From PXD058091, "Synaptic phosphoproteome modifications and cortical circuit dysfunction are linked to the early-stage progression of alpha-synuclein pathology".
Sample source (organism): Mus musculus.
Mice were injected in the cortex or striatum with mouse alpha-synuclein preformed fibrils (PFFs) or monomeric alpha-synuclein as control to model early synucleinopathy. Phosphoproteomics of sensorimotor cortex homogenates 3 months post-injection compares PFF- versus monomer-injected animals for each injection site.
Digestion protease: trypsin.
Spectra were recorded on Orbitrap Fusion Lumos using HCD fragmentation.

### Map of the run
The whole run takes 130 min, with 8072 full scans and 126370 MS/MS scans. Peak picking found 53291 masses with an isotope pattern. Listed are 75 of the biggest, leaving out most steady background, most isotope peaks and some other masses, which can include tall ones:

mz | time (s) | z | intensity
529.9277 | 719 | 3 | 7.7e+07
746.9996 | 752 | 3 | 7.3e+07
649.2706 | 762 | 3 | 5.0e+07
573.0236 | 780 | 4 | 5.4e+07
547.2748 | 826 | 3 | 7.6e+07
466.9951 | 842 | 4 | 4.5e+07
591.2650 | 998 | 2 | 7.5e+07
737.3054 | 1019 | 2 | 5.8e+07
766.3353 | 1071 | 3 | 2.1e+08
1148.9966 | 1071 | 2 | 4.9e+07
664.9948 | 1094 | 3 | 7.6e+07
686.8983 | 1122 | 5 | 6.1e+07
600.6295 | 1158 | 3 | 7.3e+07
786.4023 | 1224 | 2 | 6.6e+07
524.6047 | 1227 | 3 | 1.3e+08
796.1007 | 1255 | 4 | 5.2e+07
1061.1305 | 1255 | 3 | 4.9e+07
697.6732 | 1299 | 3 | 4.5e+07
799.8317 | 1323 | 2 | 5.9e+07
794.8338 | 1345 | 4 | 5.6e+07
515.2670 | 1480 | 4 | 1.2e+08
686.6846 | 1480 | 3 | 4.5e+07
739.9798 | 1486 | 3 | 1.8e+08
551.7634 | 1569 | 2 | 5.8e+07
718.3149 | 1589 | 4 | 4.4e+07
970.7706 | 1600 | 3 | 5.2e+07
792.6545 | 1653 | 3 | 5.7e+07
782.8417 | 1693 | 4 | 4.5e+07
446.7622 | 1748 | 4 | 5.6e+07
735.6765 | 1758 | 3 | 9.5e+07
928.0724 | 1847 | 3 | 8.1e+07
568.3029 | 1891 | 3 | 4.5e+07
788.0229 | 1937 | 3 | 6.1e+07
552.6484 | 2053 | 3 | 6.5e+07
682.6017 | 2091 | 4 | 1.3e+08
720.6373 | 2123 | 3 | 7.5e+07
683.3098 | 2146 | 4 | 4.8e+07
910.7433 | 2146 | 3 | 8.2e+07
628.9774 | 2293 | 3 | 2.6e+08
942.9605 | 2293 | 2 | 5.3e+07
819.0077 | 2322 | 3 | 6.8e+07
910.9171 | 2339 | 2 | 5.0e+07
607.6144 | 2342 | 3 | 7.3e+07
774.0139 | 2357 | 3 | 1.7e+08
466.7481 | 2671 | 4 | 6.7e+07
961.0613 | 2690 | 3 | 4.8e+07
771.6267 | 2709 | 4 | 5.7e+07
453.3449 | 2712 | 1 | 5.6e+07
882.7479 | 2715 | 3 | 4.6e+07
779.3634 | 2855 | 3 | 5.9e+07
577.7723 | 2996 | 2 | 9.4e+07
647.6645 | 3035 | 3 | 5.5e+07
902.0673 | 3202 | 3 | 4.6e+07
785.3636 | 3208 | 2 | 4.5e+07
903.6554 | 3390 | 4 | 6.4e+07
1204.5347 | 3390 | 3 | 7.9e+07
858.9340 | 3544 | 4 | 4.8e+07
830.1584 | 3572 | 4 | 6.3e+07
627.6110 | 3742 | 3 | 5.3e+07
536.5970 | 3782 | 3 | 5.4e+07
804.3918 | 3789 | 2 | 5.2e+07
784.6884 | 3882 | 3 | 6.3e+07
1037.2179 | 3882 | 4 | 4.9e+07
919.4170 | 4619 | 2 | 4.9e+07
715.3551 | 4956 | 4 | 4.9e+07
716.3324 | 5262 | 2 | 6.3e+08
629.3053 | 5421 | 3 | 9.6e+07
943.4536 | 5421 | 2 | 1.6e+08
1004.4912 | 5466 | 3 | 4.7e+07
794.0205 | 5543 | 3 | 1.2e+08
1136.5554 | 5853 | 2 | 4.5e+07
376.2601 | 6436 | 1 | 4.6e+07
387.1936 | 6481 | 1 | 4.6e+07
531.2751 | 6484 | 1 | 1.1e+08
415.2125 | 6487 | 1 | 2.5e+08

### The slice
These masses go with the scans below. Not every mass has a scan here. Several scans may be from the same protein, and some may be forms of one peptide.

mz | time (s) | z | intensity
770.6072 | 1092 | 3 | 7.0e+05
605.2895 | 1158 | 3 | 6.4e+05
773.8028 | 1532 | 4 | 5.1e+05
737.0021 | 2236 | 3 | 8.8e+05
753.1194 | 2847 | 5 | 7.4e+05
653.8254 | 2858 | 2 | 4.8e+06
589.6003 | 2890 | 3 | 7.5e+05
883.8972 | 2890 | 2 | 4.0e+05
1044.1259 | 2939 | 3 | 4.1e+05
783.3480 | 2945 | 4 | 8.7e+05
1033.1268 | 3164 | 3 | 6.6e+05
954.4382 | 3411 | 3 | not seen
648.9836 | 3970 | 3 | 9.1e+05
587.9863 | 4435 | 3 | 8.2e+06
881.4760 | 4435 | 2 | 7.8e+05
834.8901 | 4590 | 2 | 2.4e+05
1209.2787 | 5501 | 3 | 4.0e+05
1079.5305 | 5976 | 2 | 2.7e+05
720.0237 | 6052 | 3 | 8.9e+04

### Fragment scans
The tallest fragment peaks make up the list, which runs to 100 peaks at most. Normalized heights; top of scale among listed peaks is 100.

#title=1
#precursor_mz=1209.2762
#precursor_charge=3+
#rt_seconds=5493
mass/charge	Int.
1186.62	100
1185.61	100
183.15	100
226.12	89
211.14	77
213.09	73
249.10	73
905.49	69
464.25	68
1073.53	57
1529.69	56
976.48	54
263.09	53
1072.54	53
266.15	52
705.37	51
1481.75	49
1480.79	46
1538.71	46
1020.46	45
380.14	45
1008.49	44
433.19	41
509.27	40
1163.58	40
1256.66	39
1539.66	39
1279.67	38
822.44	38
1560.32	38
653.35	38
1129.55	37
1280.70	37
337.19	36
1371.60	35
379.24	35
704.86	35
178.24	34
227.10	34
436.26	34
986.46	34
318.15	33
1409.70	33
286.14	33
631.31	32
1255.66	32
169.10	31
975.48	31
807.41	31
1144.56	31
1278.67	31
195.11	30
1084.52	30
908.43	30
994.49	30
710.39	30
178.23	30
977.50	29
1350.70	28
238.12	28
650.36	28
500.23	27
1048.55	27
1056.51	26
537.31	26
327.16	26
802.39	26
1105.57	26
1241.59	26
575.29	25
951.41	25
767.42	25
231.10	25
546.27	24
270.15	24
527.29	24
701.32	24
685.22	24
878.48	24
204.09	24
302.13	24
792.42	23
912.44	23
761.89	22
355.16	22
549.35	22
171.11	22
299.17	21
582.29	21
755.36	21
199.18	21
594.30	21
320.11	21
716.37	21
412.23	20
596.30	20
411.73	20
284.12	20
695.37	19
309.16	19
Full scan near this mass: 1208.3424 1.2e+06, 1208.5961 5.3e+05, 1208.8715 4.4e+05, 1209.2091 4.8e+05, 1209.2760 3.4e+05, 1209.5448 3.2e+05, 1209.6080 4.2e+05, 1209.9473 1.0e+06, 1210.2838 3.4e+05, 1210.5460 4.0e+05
Best hit: LPPAPC[+57.0215]IRPGGS[+79.9663]PPAAPASASLPQPILSNQGILGDE
Assignment confidence: 0.85
Competing matches: n/a
Source protein: Isoform 6 of Nischarin (Nisch, Q80TM9-6) (or a close relative)
Fragment ions: a2 = 183.15 | b2 = 211.14 | y2 = 263.09 | y3 = 320.11 | b4 = 379.24 | y4 = 433.19 | y5 = 546.27 | b8 = 905.49 | b21-NH3++ = 1008.49 | b22++ = 1073.53 | b12-H3PO4 = 1185.61 | b12-H3PO4 13C = 1186.62 | y12 = 1255.66 | y12 13C = 1256.66

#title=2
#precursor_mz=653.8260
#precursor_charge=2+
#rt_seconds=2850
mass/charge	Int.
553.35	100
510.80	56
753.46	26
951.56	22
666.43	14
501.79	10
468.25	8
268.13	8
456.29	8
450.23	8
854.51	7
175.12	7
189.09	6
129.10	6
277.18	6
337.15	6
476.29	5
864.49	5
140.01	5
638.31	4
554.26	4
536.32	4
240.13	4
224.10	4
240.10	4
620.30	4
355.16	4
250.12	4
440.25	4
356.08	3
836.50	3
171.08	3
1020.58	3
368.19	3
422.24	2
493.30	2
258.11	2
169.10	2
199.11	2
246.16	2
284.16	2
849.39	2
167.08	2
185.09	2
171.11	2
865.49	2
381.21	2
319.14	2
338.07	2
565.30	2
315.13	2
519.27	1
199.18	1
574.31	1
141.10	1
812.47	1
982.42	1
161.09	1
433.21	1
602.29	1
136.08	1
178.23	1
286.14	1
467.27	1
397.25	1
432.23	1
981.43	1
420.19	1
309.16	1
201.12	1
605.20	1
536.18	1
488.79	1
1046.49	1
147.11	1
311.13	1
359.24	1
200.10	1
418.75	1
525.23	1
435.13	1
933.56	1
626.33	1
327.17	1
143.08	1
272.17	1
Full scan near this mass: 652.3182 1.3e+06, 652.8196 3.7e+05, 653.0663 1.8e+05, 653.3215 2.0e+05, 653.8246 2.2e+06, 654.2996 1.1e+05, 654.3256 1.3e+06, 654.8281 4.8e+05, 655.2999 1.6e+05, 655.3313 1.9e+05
Best hit: TSS[+79.9663]PTSLPPLAR
Assignment confidence: 0.99
Competing matches: n/a
Source protein: Eukaryotic translation initiation factor 4 gamma 3 (Eif4g3, Q80XI3)
Fragment ions: a2 = 161.09 | b2-H2O = 171.08 | int PT-CO = 171.11 | y1 = 175.12 | b2 = 189.09 | int PT = 199.11 | int SL = 201.12 | y2 = 246.16 | b3-H3PO4 = 258.11 | int PTS-H2O = 268.13 | int PTS = 286.14 | b3-H2O = 338.07 | b4-H3PO4 = 355.16 | b3 = 356.08 | y3 = 359.24 | y8-H2O++ = 418.75 | b4-H2O = 435.13 | y4 = 456.29 | y9-H2O++ = 467.27 | y9++ = 476.29 | y10-H3PO4++ = 510.80 | b5-H2O = 536.18 | y5-NH3 = 536.32 | y5 = 553.35 | y6 = 666.43 | y7 = 753.46 | y8-H2O = 836.50 | y8 = 854.51 | y9-H2O = 933.56 | y9 = 951.56 | y10-H3PO4 = 1020.58

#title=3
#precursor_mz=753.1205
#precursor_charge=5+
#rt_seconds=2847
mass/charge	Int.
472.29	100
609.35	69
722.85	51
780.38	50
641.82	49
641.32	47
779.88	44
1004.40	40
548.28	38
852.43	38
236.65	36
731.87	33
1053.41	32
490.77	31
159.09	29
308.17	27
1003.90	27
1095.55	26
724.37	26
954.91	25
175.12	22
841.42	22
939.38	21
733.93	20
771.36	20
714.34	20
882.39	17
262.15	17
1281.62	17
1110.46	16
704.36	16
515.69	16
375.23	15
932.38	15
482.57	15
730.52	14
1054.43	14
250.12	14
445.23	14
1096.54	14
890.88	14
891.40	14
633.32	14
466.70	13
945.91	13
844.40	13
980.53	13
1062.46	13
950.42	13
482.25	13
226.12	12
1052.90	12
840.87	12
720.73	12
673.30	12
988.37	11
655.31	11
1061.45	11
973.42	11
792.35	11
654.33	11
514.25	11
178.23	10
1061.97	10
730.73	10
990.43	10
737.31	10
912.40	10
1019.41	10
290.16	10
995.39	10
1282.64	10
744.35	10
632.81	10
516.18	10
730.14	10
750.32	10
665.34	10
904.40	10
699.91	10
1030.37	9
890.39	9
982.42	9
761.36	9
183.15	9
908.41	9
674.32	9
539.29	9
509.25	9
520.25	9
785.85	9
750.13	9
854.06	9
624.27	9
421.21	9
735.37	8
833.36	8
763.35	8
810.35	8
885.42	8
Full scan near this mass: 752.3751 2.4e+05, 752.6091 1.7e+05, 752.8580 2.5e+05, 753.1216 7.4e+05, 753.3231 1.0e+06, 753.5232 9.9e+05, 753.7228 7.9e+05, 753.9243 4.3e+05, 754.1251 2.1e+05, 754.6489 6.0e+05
Best hit: IGHHSTS[+79.9663]DDSSAYRS[+79.9663]VDEVNYWDKQDHPISR
Assignment confidence: 0.30
Competing matches: IGHHSTS[+79.9663]DDSS[+79.9663]AYRSVDEVNYWDKQDHPISR (0.25); IGHHSTS[+79.9663]DDSSAY[+79.9663]RSVDEVNYWDKQDHPISR (0.10); IGHHSTS[+79.9663]DDS[+79.9663]SAYRSVDEVNYWDKQDHPISR (0.10)
The doubt is over which residue is modified.
Source protein: 2-oxoisovalerate dehydrogenase subunit alpha, mitochondrial (Bckdha, P50136), if the peptide is right
Fragment ions, taking the likeliest candidate: Imm-W = 159.09 | y1 = 175.12 | y4++ = 236.65 | y2 = 262.15 | b3-H2O = 290.16 | b3 = 308.17 | y3 = 375.23 | b4 = 445.23 | b9-H3PO4++ = 466.70 | y4 = 472.29 | y11+++ = 482.25 | y8++ = 490.77 | int KQDH = 509.25 | b5-H2O = 514.25 | b9++ = 515.69 | y12+++ = 520.25 | y9-H2O++ = 539.29 | y9++ = 548.28 | y5 = 609.35 | y10-NH3++ = 632.81 | b6 = 633.32 | y10++ = 641.32 | y10++ 13C = 641.82 | y11-NH3++ = 714.34 | y11++ = 722.85 | y6 = 724.37 | y12-NH3++ = 771.36 | y12++ = 779.88 | y12++ 13C = 780.38 | y7 = 852.43 | y21+++ = 882.39 | y14-NH3++ = 885.42 | b9-H3PO4 = 932.38 | b17-H3PO4++ = 939.38 | y8 = 980.53 | b17++ = 988.37 | b18-H3PO4++ = 1003.90 | b18-H3PO4++ 13C = 1004.40 | b10-H3PO4 = 1019.41 | b9 = 1030.37 | b18++ = 1052.90 | b19-H3PO4++ = 1053.41 | y9 = 1095.55 | b20-H3PO4++ = 1110.46 | y10 = 1281.62

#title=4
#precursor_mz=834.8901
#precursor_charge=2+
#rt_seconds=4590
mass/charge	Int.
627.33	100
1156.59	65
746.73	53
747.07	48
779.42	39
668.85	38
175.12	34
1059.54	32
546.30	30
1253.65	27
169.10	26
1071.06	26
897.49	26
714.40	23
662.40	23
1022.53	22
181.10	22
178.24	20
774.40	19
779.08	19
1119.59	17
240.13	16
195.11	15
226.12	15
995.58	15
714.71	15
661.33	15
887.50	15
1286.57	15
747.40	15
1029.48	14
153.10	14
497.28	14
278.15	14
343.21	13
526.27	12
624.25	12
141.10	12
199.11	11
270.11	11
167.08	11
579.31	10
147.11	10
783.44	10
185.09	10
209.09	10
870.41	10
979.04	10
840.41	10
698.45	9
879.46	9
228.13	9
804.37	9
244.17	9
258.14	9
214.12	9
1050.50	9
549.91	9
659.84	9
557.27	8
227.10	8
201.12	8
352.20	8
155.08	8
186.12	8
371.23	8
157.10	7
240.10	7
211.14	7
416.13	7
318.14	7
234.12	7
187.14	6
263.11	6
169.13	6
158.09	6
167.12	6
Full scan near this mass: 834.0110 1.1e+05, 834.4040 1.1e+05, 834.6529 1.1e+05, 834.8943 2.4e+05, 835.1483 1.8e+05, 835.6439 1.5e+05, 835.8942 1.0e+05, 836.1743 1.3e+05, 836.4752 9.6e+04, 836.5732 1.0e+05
Best hit: FST[+79.9663]PPGDLLDGGLSGR
Assignment confidence: 0.85
Competing matches: FS[+79.9663]TPPGDLLDGGLSGR (0.15)
The doubt is over which residue is modified.
Source protein: B-cell lymphoma/leukemia 11B (Bcl11b, Q99PV8)
Fragment ions, taking the likeliest candidate: y1-NH3 = 158.09 | y1 = 175.12 | int GGL = 228.13 | int GLS-H2O = 240.13 | int GLS = 258.14 | int PGD = 270.11 | b3-H3PO4 = 318.14 | b3 = 416.13 | y6 = 546.30 | y13++ = 627.33 | y7 = 661.33 | y14-H3PO4++ = 668.85 | y8 = 774.40 | y9 = 887.50 | y11 = 1059.54 | y12 = 1156.59 | y13 = 1253.65

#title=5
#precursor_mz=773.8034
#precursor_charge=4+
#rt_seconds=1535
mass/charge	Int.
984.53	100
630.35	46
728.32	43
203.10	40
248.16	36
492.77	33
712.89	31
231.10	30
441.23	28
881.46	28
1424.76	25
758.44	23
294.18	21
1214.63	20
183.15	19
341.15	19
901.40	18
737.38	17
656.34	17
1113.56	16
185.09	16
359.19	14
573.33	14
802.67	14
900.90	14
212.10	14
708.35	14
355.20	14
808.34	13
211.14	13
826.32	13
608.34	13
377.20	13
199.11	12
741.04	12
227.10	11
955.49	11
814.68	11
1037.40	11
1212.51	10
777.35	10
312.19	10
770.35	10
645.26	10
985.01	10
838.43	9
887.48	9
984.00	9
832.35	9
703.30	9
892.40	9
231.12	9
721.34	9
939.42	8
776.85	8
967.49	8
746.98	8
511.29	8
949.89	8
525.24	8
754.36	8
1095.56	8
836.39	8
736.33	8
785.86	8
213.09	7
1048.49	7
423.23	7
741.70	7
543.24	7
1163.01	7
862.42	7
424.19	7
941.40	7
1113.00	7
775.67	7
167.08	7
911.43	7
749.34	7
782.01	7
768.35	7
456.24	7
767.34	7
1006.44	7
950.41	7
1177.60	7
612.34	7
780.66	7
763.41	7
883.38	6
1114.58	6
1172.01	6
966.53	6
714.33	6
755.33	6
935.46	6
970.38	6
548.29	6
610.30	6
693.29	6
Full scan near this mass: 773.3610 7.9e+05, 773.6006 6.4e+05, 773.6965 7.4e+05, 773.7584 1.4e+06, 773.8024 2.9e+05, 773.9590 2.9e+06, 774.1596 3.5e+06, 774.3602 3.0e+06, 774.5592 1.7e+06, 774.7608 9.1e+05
Best hit: EMQDKAES[+79.9663]ES[+79.9663]DGQAEETADPQSLHSGR
Assignment confidence: 0.40
Competing matches: EMQDKAES[+79.9663]ESDGQAEET[+79.9663]ADPQSLHSGR (0.10); EMQDKAESES[+79.9663]DGQAEET[+79.9663]ADPQSLHSGR (0.10)
The doubt is over which residue is modified.
Source protein: Eukaryotic translation initiation factor 4 gamma 3 (Eif4g3, Q80XI3), if the peptide is right
Fragment ions, taking the likeliest candidate: y8++ = 441.23 | y4 = 456.24 | y6 = 656.34 | b6 = 703.30 | y14++ = 749.34 | b7 = 832.35 | y8 = 881.46

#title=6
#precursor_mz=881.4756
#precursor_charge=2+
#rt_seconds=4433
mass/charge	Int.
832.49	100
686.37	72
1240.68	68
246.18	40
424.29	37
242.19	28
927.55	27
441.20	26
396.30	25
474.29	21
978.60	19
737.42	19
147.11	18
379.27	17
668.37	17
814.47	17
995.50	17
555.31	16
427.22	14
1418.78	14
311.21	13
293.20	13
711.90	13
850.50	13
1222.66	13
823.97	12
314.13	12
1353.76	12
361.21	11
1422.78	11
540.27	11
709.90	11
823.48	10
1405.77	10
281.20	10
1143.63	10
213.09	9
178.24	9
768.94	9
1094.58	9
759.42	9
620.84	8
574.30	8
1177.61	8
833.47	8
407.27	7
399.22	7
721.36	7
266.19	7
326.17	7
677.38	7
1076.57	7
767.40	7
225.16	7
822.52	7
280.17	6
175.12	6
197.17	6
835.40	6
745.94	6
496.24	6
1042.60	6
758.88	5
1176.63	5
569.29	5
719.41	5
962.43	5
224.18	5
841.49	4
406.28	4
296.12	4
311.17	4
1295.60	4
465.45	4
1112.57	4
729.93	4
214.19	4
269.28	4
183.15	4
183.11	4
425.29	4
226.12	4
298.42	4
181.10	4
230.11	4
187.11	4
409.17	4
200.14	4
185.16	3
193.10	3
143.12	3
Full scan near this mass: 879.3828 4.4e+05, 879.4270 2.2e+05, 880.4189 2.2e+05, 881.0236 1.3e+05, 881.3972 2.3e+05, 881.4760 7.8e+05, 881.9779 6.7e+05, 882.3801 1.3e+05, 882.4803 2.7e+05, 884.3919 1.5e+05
Best hit: KLS[+79.9663]LPTDLKPDLDVK
Assignment confidence: 0.99
Competing matches: n/a
Source protein: Syntaxin-binding protein 5 (Stxbp5, Q8K400)
Fragment ions: y1 = 147.11 | int PD = 213.09 | a2 = 214.19 | b2-H2O = 224.18 | b2-NH3 = 225.16 | b2 = 242.19 | y2 = 246.18 | int PTD-H2O = 296.12 | b3-H3PO4 = 311.21 | int PTD = 314.13 | int PDL = 326.17 | y3 = 361.21 | y7-NH3++ = 399.22 | b4-H3PO4 = 424.29 | int LPTD = 427.22 | int PDLD = 441.20 | y4 = 474.29 | int PTDLK = 555.31 | y11++ = 620.84 | y12++ = 677.38 | y6 = 686.37 | b13-H3PO4++ = 709.90 | y13-H3PO4++ = 711.90 | b7-H3PO4 = 737.42 | b13++ = 758.88 | y7 = 814.47 | precursor-H3PO4++ = 832.49 | b7 = 835.40 | b8-H3PO4 = 850.50 | y8 = 927.55 | b9-H3PO4 = 978.60 | b9 = 1076.57 | y10 = 1143.63 | y11-H2O = 1222.66 | y11 = 1240.68 | y12 = 1353.76 | b13-H3PO4 = 1418.78 | y13-H3PO4 = 1422.78

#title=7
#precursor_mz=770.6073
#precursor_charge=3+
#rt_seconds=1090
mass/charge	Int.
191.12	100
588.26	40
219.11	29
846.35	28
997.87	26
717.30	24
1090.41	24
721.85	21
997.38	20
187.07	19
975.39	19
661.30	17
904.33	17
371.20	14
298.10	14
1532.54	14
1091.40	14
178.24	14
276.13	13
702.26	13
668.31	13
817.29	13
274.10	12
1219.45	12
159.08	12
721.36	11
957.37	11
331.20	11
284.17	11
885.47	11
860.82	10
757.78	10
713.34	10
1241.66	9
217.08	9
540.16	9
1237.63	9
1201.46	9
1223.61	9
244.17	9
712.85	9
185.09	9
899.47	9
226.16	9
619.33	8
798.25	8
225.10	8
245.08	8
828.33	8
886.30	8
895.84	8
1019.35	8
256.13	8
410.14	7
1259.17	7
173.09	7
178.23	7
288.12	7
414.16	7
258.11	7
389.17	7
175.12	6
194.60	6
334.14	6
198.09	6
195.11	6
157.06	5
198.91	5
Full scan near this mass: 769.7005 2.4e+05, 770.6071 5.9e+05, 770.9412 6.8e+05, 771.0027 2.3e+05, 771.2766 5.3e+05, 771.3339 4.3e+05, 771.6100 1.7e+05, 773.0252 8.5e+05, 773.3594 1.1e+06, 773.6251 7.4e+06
Best hit: AFGESSTES[+79.9663]DEDEEEGC[+57.0215]SHK
Assignment confidence: 0.85
Competing matches: AFGESST[+79.9663]ESDEDEEEGC[+57.0215]SHK (0.10)
The doubt is over which residue is modified.
Source protein: E3 ubiquitin-protein ligase PPP1R11 (Ppp1r11, A5A4Y9)
Fragment ions, taking the likeliest candidate: int GE-CO = 159.08 | int GE = 187.07 | a2 = 191.12 | int ES = 217.08 | b2 = 219.11 | int SH = 225.10 | int DE = 245.08 | int GES = 274.10 | b3 = 276.13 | y2 = 284.17 | y3 = 371.20 | y5 = 588.26 | y12-H3PO4++ = 702.26 | y6 = 717.30 | y14-H3PO4++ = 817.29 | y7-H2O = 828.33 | y7 = 846.35 | y15-H3PO4++ = 860.82 | y16-H3PO4++ = 904.33 | y8-H2O = 957.37 | y8 = 975.39 | y18-H3PO4++ = 997.38 | y9 = 1090.41 | y10-H2O = 1201.46 | y10 = 1219.45 | y13-H3PO4 = 1532.54

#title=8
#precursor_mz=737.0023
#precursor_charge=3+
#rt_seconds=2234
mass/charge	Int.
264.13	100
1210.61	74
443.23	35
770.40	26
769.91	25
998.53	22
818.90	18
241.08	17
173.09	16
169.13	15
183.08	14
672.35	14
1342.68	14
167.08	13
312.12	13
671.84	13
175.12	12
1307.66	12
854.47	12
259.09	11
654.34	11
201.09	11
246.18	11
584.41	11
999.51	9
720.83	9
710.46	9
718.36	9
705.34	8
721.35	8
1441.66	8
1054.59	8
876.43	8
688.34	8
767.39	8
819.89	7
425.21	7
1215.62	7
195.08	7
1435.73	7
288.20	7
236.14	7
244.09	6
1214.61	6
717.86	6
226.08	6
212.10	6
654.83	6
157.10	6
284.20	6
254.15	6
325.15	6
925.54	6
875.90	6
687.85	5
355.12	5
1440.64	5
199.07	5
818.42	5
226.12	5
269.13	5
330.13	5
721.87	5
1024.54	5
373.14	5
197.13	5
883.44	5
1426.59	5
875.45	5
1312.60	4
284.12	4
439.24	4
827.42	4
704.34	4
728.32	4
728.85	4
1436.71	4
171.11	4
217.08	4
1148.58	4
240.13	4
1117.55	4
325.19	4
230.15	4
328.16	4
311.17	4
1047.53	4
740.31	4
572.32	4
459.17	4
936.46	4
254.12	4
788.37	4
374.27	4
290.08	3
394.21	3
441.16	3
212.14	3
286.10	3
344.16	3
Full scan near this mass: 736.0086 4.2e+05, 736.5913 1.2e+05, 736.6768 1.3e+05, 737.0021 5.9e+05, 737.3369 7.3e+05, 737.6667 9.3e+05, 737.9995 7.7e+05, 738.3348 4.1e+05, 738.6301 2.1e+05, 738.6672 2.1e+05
Best hit: EAEENPVGAC[+57.0215]ESQGS[+79.9663]PLKVK
Assignment confidence: 0.90
Competing matches: EAEENPVGAC[+57.0215]ES[+79.9663]QGSPLKVK (0.05)
The doubt is over which residue is modified.
Source protein: SH3 and PX domain-containing protein 2A (Sh3pxd2a, O89032)
Fragment ions, taking the likeliest candidate: a2 = 173.09 | b2-H2O = 183.08 | b2 = 201.09 | y2 = 246.18 | int PVG = 254.15 | y5-NH3++ = 284.20 | b3-H2O = 312.12 | int PVGA = 325.19 | b3 = 330.13 | int EEN-H2O = 355.12 | int EEN = 373.14 | y3 = 374.27 | b4-H2O = 441.16 | b4 = 459.17 | y5 = 584.41 | y13-H3PO4++ = 671.84 | y13-H3PO4++ 13C = 672.35 | precursor-H3PO4+++ = 704.34 | y7-H3PO4 = 710.46 | y13++ = 720.83 | y15-H3PO4++ = 769.91 | y15-H3PO4++ 13C = 770.40 | y15++ = 818.90 | y16++ = 875.90 | y9-H3PO4 = 925.54 | y10-H3PO4 = 1054.59 | y11-H3PO4 = 1214.61 | y11-H3PO4 13C = 1215.62 | y11 = 1312.60 | y13-H3PO4 = 1342.68 | y13 = 1440.64

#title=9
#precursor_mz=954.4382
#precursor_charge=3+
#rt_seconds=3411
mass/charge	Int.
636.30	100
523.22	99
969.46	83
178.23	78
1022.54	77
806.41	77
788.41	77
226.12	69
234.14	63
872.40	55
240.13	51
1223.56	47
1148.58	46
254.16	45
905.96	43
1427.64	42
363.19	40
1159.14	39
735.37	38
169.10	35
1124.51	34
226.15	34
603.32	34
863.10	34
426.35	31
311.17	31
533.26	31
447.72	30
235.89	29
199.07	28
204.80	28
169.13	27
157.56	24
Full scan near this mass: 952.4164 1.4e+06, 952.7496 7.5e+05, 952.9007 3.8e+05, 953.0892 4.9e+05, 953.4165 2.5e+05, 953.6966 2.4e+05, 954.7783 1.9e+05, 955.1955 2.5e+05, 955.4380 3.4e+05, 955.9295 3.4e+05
Best hit: RPVSVS[+79.9663]PSSSQEISENQYAVIC[+57.0215]SEK
Assignment confidence: 0.70
Competing matches: RPVS[+79.9663]VSPSSSQEISENQYAVIC[+57.0215]SEK (0.05); RPVSVSPS[+79.9663]SSQEISENQYAVIC[+57.0215]SEK (0.05)
The doubt is over which residue is modified.
Source protein: Syntaxin-binding protein 5 (Stxbp5, Q8K400), if the peptide is right
Fragment ions, taking the likeliest candidate: b2 = 254.16 | y3 = 363.19 | y4 = 523.22 | y5 = 636.30 | y6 = 735.37 | y7-H2O = 788.41 | y7 = 806.41 | b8-H2O = 872.40 | y8 = 969.46 | y12 = 1427.64

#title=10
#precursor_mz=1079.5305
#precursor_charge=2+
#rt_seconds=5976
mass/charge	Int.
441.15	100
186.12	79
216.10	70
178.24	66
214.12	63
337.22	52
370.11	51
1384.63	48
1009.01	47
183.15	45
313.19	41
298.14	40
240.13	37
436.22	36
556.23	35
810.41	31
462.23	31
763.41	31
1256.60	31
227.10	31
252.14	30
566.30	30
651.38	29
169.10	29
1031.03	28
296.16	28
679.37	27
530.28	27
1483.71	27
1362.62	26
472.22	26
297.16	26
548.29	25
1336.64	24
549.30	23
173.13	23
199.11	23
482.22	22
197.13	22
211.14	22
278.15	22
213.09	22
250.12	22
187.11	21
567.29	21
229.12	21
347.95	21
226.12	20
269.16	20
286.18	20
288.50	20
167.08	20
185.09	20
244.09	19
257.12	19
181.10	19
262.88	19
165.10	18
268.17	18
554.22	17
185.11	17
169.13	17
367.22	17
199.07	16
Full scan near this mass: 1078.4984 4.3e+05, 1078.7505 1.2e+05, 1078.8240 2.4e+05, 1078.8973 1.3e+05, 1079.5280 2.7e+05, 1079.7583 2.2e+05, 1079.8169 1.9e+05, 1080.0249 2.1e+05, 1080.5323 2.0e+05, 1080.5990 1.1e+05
Best hit: NVVSQFVSSMSASADVLAMSK
Assignment confidence: 0.90
Competing matches: n/a
Source protein: Cytochrome b-c1 complex subunit Rieske, mitochondrial (Uqcrfs1, Q9CR68)
Fragment ions: a2 = 186.12 | b2 = 214.12 | b3-NH3 = 296.16 | b3 = 313.19 | y4 = 436.22 | y5 = 549.30 | y7 = 763.41 | y14 = 1384.63 | y15 = 1483.71

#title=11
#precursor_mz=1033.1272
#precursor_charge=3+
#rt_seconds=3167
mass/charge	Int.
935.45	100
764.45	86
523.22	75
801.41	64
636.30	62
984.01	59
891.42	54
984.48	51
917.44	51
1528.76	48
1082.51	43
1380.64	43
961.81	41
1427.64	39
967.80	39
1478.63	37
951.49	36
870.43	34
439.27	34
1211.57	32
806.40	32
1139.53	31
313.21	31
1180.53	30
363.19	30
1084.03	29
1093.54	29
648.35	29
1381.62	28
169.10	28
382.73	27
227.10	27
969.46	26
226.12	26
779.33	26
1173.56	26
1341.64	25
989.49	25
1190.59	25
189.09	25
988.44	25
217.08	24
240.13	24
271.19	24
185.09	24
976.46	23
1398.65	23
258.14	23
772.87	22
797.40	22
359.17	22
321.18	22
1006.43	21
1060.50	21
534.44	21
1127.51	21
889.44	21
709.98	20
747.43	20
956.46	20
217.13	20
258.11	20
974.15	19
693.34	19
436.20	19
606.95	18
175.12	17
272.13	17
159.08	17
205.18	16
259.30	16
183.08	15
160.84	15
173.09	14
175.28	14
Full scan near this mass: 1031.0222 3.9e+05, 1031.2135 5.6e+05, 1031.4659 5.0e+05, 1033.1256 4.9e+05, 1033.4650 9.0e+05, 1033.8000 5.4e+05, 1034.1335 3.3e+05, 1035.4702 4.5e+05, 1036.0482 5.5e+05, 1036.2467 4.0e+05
Best hit: RRPVSVS[+79.9663]PSSS[+79.9663]QEISENQYAVIC[+57.0215]SEK
Assignment confidence: 0.30
Competing matches: RRPVSVS[+79.9663]PSS[+79.9663]SQEISENQYAVIC[+57.0215]SEK (0.25); RRPVSVS[+79.9663]PS[+79.9663]SSQEISENQYAVIC[+57.0215]SEK (0.20); RRPVS[+79.9663]VSPSSS[+79.9663]QEISENQYAVIC[+57.0215]SEK (0.05)
The doubt is over which residue is modified.
Source protein: Syntaxin-binding protein 5 (Stxbp5, Q8K400), if the peptide is right
Fragment ions, taking the likeliest candidate: y3-H2O++ = 173.09 | y2-H2O = 258.14 | b2 = 313.21 | y3 = 363.19 | b7-H3PO4++ = 382.73 | y4 = 523.22 | y5 = 636.30 | b7-H3PO4 = 764.45 | b13++ = 779.33 | y7 = 806.40 | y8 = 969.46 | y10 = 1211.57 | y12 = 1427.64

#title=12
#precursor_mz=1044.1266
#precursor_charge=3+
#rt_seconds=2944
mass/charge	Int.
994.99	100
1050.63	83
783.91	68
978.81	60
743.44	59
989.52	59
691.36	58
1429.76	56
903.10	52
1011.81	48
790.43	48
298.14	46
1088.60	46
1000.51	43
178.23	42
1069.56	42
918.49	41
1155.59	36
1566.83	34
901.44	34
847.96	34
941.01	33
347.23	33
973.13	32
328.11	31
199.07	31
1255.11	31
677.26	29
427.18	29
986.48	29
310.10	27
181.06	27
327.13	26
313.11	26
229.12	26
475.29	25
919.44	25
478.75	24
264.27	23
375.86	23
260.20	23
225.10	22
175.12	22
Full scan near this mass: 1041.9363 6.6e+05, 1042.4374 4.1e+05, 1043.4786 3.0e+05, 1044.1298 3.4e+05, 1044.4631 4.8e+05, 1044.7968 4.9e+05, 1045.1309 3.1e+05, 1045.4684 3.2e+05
Best hit: VES[+79.9663]EES[+79.9663]GDEEGKKHGGGGIVANLSEQSLK
Assignment confidence: 0.99
Competing matches: n/a
Source protein: Protein phosphatase 1 regulatory subunit 7 (Ppp1r7, Q3UM45)
Fragment ions: b2 = 229.12 | y2 = 260.20 | b3-H3PO4 = 298.14 | y3 = 347.23 | b4-H3PO4 = 427.18 | y4 = 475.29 | y6 = 691.36 | y16++ = 783.91 | y17++ = 847.96 | y8 = 918.49 | y9 = 989.52 | y21++ = 1069.56 | y10 = 1088.60 | y23++ = 1155.59 | y15 = 1429.76 | y16 = 1566.83

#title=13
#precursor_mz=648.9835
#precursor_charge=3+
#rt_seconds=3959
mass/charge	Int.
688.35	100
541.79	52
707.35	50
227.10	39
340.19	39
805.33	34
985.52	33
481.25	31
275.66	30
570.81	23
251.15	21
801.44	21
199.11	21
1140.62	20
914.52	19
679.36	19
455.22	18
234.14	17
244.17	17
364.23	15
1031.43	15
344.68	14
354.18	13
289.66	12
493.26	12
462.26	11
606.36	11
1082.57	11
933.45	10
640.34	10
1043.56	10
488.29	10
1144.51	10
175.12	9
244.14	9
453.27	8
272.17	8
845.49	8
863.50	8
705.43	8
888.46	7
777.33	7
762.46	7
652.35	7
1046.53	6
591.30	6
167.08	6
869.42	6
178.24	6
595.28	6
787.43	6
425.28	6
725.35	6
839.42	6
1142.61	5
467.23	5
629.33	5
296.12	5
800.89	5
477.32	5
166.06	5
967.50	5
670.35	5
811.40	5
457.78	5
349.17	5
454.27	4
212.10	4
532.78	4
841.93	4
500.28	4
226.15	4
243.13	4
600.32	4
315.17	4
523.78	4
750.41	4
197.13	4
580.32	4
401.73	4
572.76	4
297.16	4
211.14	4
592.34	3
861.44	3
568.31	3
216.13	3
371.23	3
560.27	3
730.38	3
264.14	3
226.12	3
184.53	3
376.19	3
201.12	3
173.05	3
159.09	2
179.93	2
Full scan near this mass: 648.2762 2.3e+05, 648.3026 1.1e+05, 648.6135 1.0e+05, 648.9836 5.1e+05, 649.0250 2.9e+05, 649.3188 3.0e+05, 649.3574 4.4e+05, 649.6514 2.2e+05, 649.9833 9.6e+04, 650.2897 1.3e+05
Best hit: SRPAS[+79.9663]PEPELLPELDSK
Assignment confidence: 0.95
Competing matches: n/a
Source protein: Kinesin-like protein KIF1A (Kif1a, P33173)
Fragment ions: int PE-CO = 199.11 | int LP = 211.14 | y2-H2O = 216.13 | int PE = 227.10 | y2 = 234.14 | int EL = 243.13 | b2 = 244.14 | b6-H3PO4++ = 289.66 | int PEL = 340.19 | y6++ = 344.68 | y3 = 349.17 | b7-H3PO4++ = 354.18 | int PELL = 453.27 | int PELD = 455.22 | y4 = 462.26 | b9-H3PO4++ = 467.23 | b5-H3PO4 = 481.25 | b10-H3PO4++ = 523.78 | y10++ = 570.81 | b10++ = 572.76 | b11-H3PO4++ = 580.32 | y5 = 591.30 | y6-H2O = 670.35 | y6 = 688.35 | b7-H3PO4 = 707.35 | a7 = 777.33 | y7 = 801.44 | b7 = 805.33 | y8 = 914.52 | b9-H3PO4 = 933.45 | b9 = 1031.43 | y9 = 1043.56 | b10-H3PO4 = 1046.53 | y10 = 1140.62 | b10 = 1144.51

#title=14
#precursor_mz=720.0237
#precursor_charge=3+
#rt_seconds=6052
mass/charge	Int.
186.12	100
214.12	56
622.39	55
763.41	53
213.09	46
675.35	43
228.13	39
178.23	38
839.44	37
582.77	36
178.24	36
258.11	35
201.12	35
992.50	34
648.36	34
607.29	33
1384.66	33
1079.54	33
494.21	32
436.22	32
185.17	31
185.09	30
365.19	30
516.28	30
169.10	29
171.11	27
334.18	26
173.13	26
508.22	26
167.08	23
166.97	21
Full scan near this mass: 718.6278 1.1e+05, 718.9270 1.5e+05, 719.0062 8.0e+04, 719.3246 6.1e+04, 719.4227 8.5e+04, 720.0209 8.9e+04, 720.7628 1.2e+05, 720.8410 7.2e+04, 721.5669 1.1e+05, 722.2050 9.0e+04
Same neutral mass as scan 10, in a different charge state. The peaks in common include scan 10's b2, y4 and y7.
Best hit: NVVSQFVSSMSASADVLAMSK
Assignment confidence: 0.90
Competing matches: n/a
Source protein: Cytochrome b-c1 complex subunit Rieske, mitochondrial (Uqcrfs1, Q9CR68)
Fragment ions: a2 = 186.12 | b2 = 214.12 | int FVS = 334.18 | y3 = 365.19 | y4 = 436.22 | y6 = 648.36 | b6 = 675.35 | y7 = 763.41 | y10 = 992.50 | b10 = 1079.54 | y14 = 1384.66

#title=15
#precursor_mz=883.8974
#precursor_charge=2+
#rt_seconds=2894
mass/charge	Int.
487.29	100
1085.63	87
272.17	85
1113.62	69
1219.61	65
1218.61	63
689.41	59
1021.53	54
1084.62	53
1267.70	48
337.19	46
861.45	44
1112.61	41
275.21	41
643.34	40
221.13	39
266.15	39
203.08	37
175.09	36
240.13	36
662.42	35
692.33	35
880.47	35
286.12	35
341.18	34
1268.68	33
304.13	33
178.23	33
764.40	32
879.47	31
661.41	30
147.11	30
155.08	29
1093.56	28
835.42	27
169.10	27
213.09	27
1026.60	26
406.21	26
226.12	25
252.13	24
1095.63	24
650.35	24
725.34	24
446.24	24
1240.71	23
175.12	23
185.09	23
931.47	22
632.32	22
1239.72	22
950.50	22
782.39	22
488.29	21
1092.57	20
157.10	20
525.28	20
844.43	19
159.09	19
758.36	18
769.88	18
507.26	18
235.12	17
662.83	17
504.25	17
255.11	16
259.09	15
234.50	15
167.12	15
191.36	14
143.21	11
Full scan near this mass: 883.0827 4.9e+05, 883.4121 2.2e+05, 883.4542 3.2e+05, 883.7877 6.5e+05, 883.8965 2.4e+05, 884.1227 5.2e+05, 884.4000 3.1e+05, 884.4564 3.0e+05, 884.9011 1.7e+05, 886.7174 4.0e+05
Best hit: MATFGS[+79.9663]AGSINYPDKK
Assignment confidence: 0.98
Competing matches: n/a
Source protein: SLIT-ROBO Rho GTPase-activating protein 3 (Srgap3, Q812A2)
Fragment ions: y1 = 147.11 | a2 = 175.09 | b2 = 203.08 | y2 = 275.21 | b3-H2O = 286.12 | b3 = 304.13 | int PDK = 341.18 | y4 = 487.29 | y5 = 650.35 | y6 = 764.40 | y9 = 1021.53 | y10 = 1092.57 | y12-H3PO4 = 1218.61 | y12-H3PO4 13C = 1219.61

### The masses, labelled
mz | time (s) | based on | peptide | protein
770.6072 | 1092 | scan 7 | AFGESSTES[+79.9663]DEDEEEGC[+57.0215]SHK (site uncertain) | Ppp1r11
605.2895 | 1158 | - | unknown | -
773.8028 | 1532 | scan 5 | EMQDKAES[+79.9663]ES[+79.9663]DGQAEETADPQSLHSGR (only a guess) | Eif4g3, if the peptide is right
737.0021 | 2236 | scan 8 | EAEENPVGAC[+57.0215]ESQGS[+79.9663]PLKVK (site uncertain) | Sh3pxd2a
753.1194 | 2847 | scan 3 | IGHHSTS[+79.9663]DDSSAYRS[+79.9663]VDEVNYWDKQDHPISR (only a guess) | Bckdha, if the peptide is right
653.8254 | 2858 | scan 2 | TSS[+79.9663]PTSLPPLAR | Eif4g3
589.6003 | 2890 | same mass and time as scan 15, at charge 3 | MATFGS[+79.9663]AGSINYPDKK | Srgap3
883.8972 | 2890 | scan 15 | MATFGS[+79.9663]AGSINYPDKK | Srgap3
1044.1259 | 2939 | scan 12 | VES[+79.9663]EES[+79.9663]GDEEGKKHGGGGIVANLSEQSLK | Ppp1r7
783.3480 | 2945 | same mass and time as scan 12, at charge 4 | VES[+79.9663]EES[+79.9663]GDEEGKKHGGGGIVANLSEQSLK | Ppp1r7
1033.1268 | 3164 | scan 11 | RRPVSVS[+79.9663]PSSS[+79.9663]QEISENQYAVIC[+57.0215]SEK (only a guess) | Stxbp5, if the peptide is right
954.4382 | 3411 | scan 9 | RPVSVS[+79.9663]PSSSQEISENQYAVIC[+57.0215]SEK (uncertain) | Stxbp5, if the peptide is right
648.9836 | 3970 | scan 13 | SRPAS[+79.9663]PEPELLPELDSK | Kif1a
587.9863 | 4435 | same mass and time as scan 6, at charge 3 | KLS[+79.9663]LPTDLKPDLDVK | Stxbp5
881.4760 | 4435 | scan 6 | KLS[+79.9663]LPTDLKPDLDVK | Stxbp5
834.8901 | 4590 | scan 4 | FST[+79.9663]PPGDLLDGGLSGR (site uncertain) | Bcl11b
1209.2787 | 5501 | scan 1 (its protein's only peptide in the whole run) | LPPAPC[+57.0215]IRPGGS[+79.9663]PPAAPASASLPQPILSNQGILGDE | Nisch (or a close relative) (rests on one peptide)
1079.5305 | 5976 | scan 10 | NVVSQFVSSMSASADVLAMSK | Uqcrfs1
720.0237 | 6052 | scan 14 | NVVSQFVSSMSASADVLAMSK | Uqcrfs1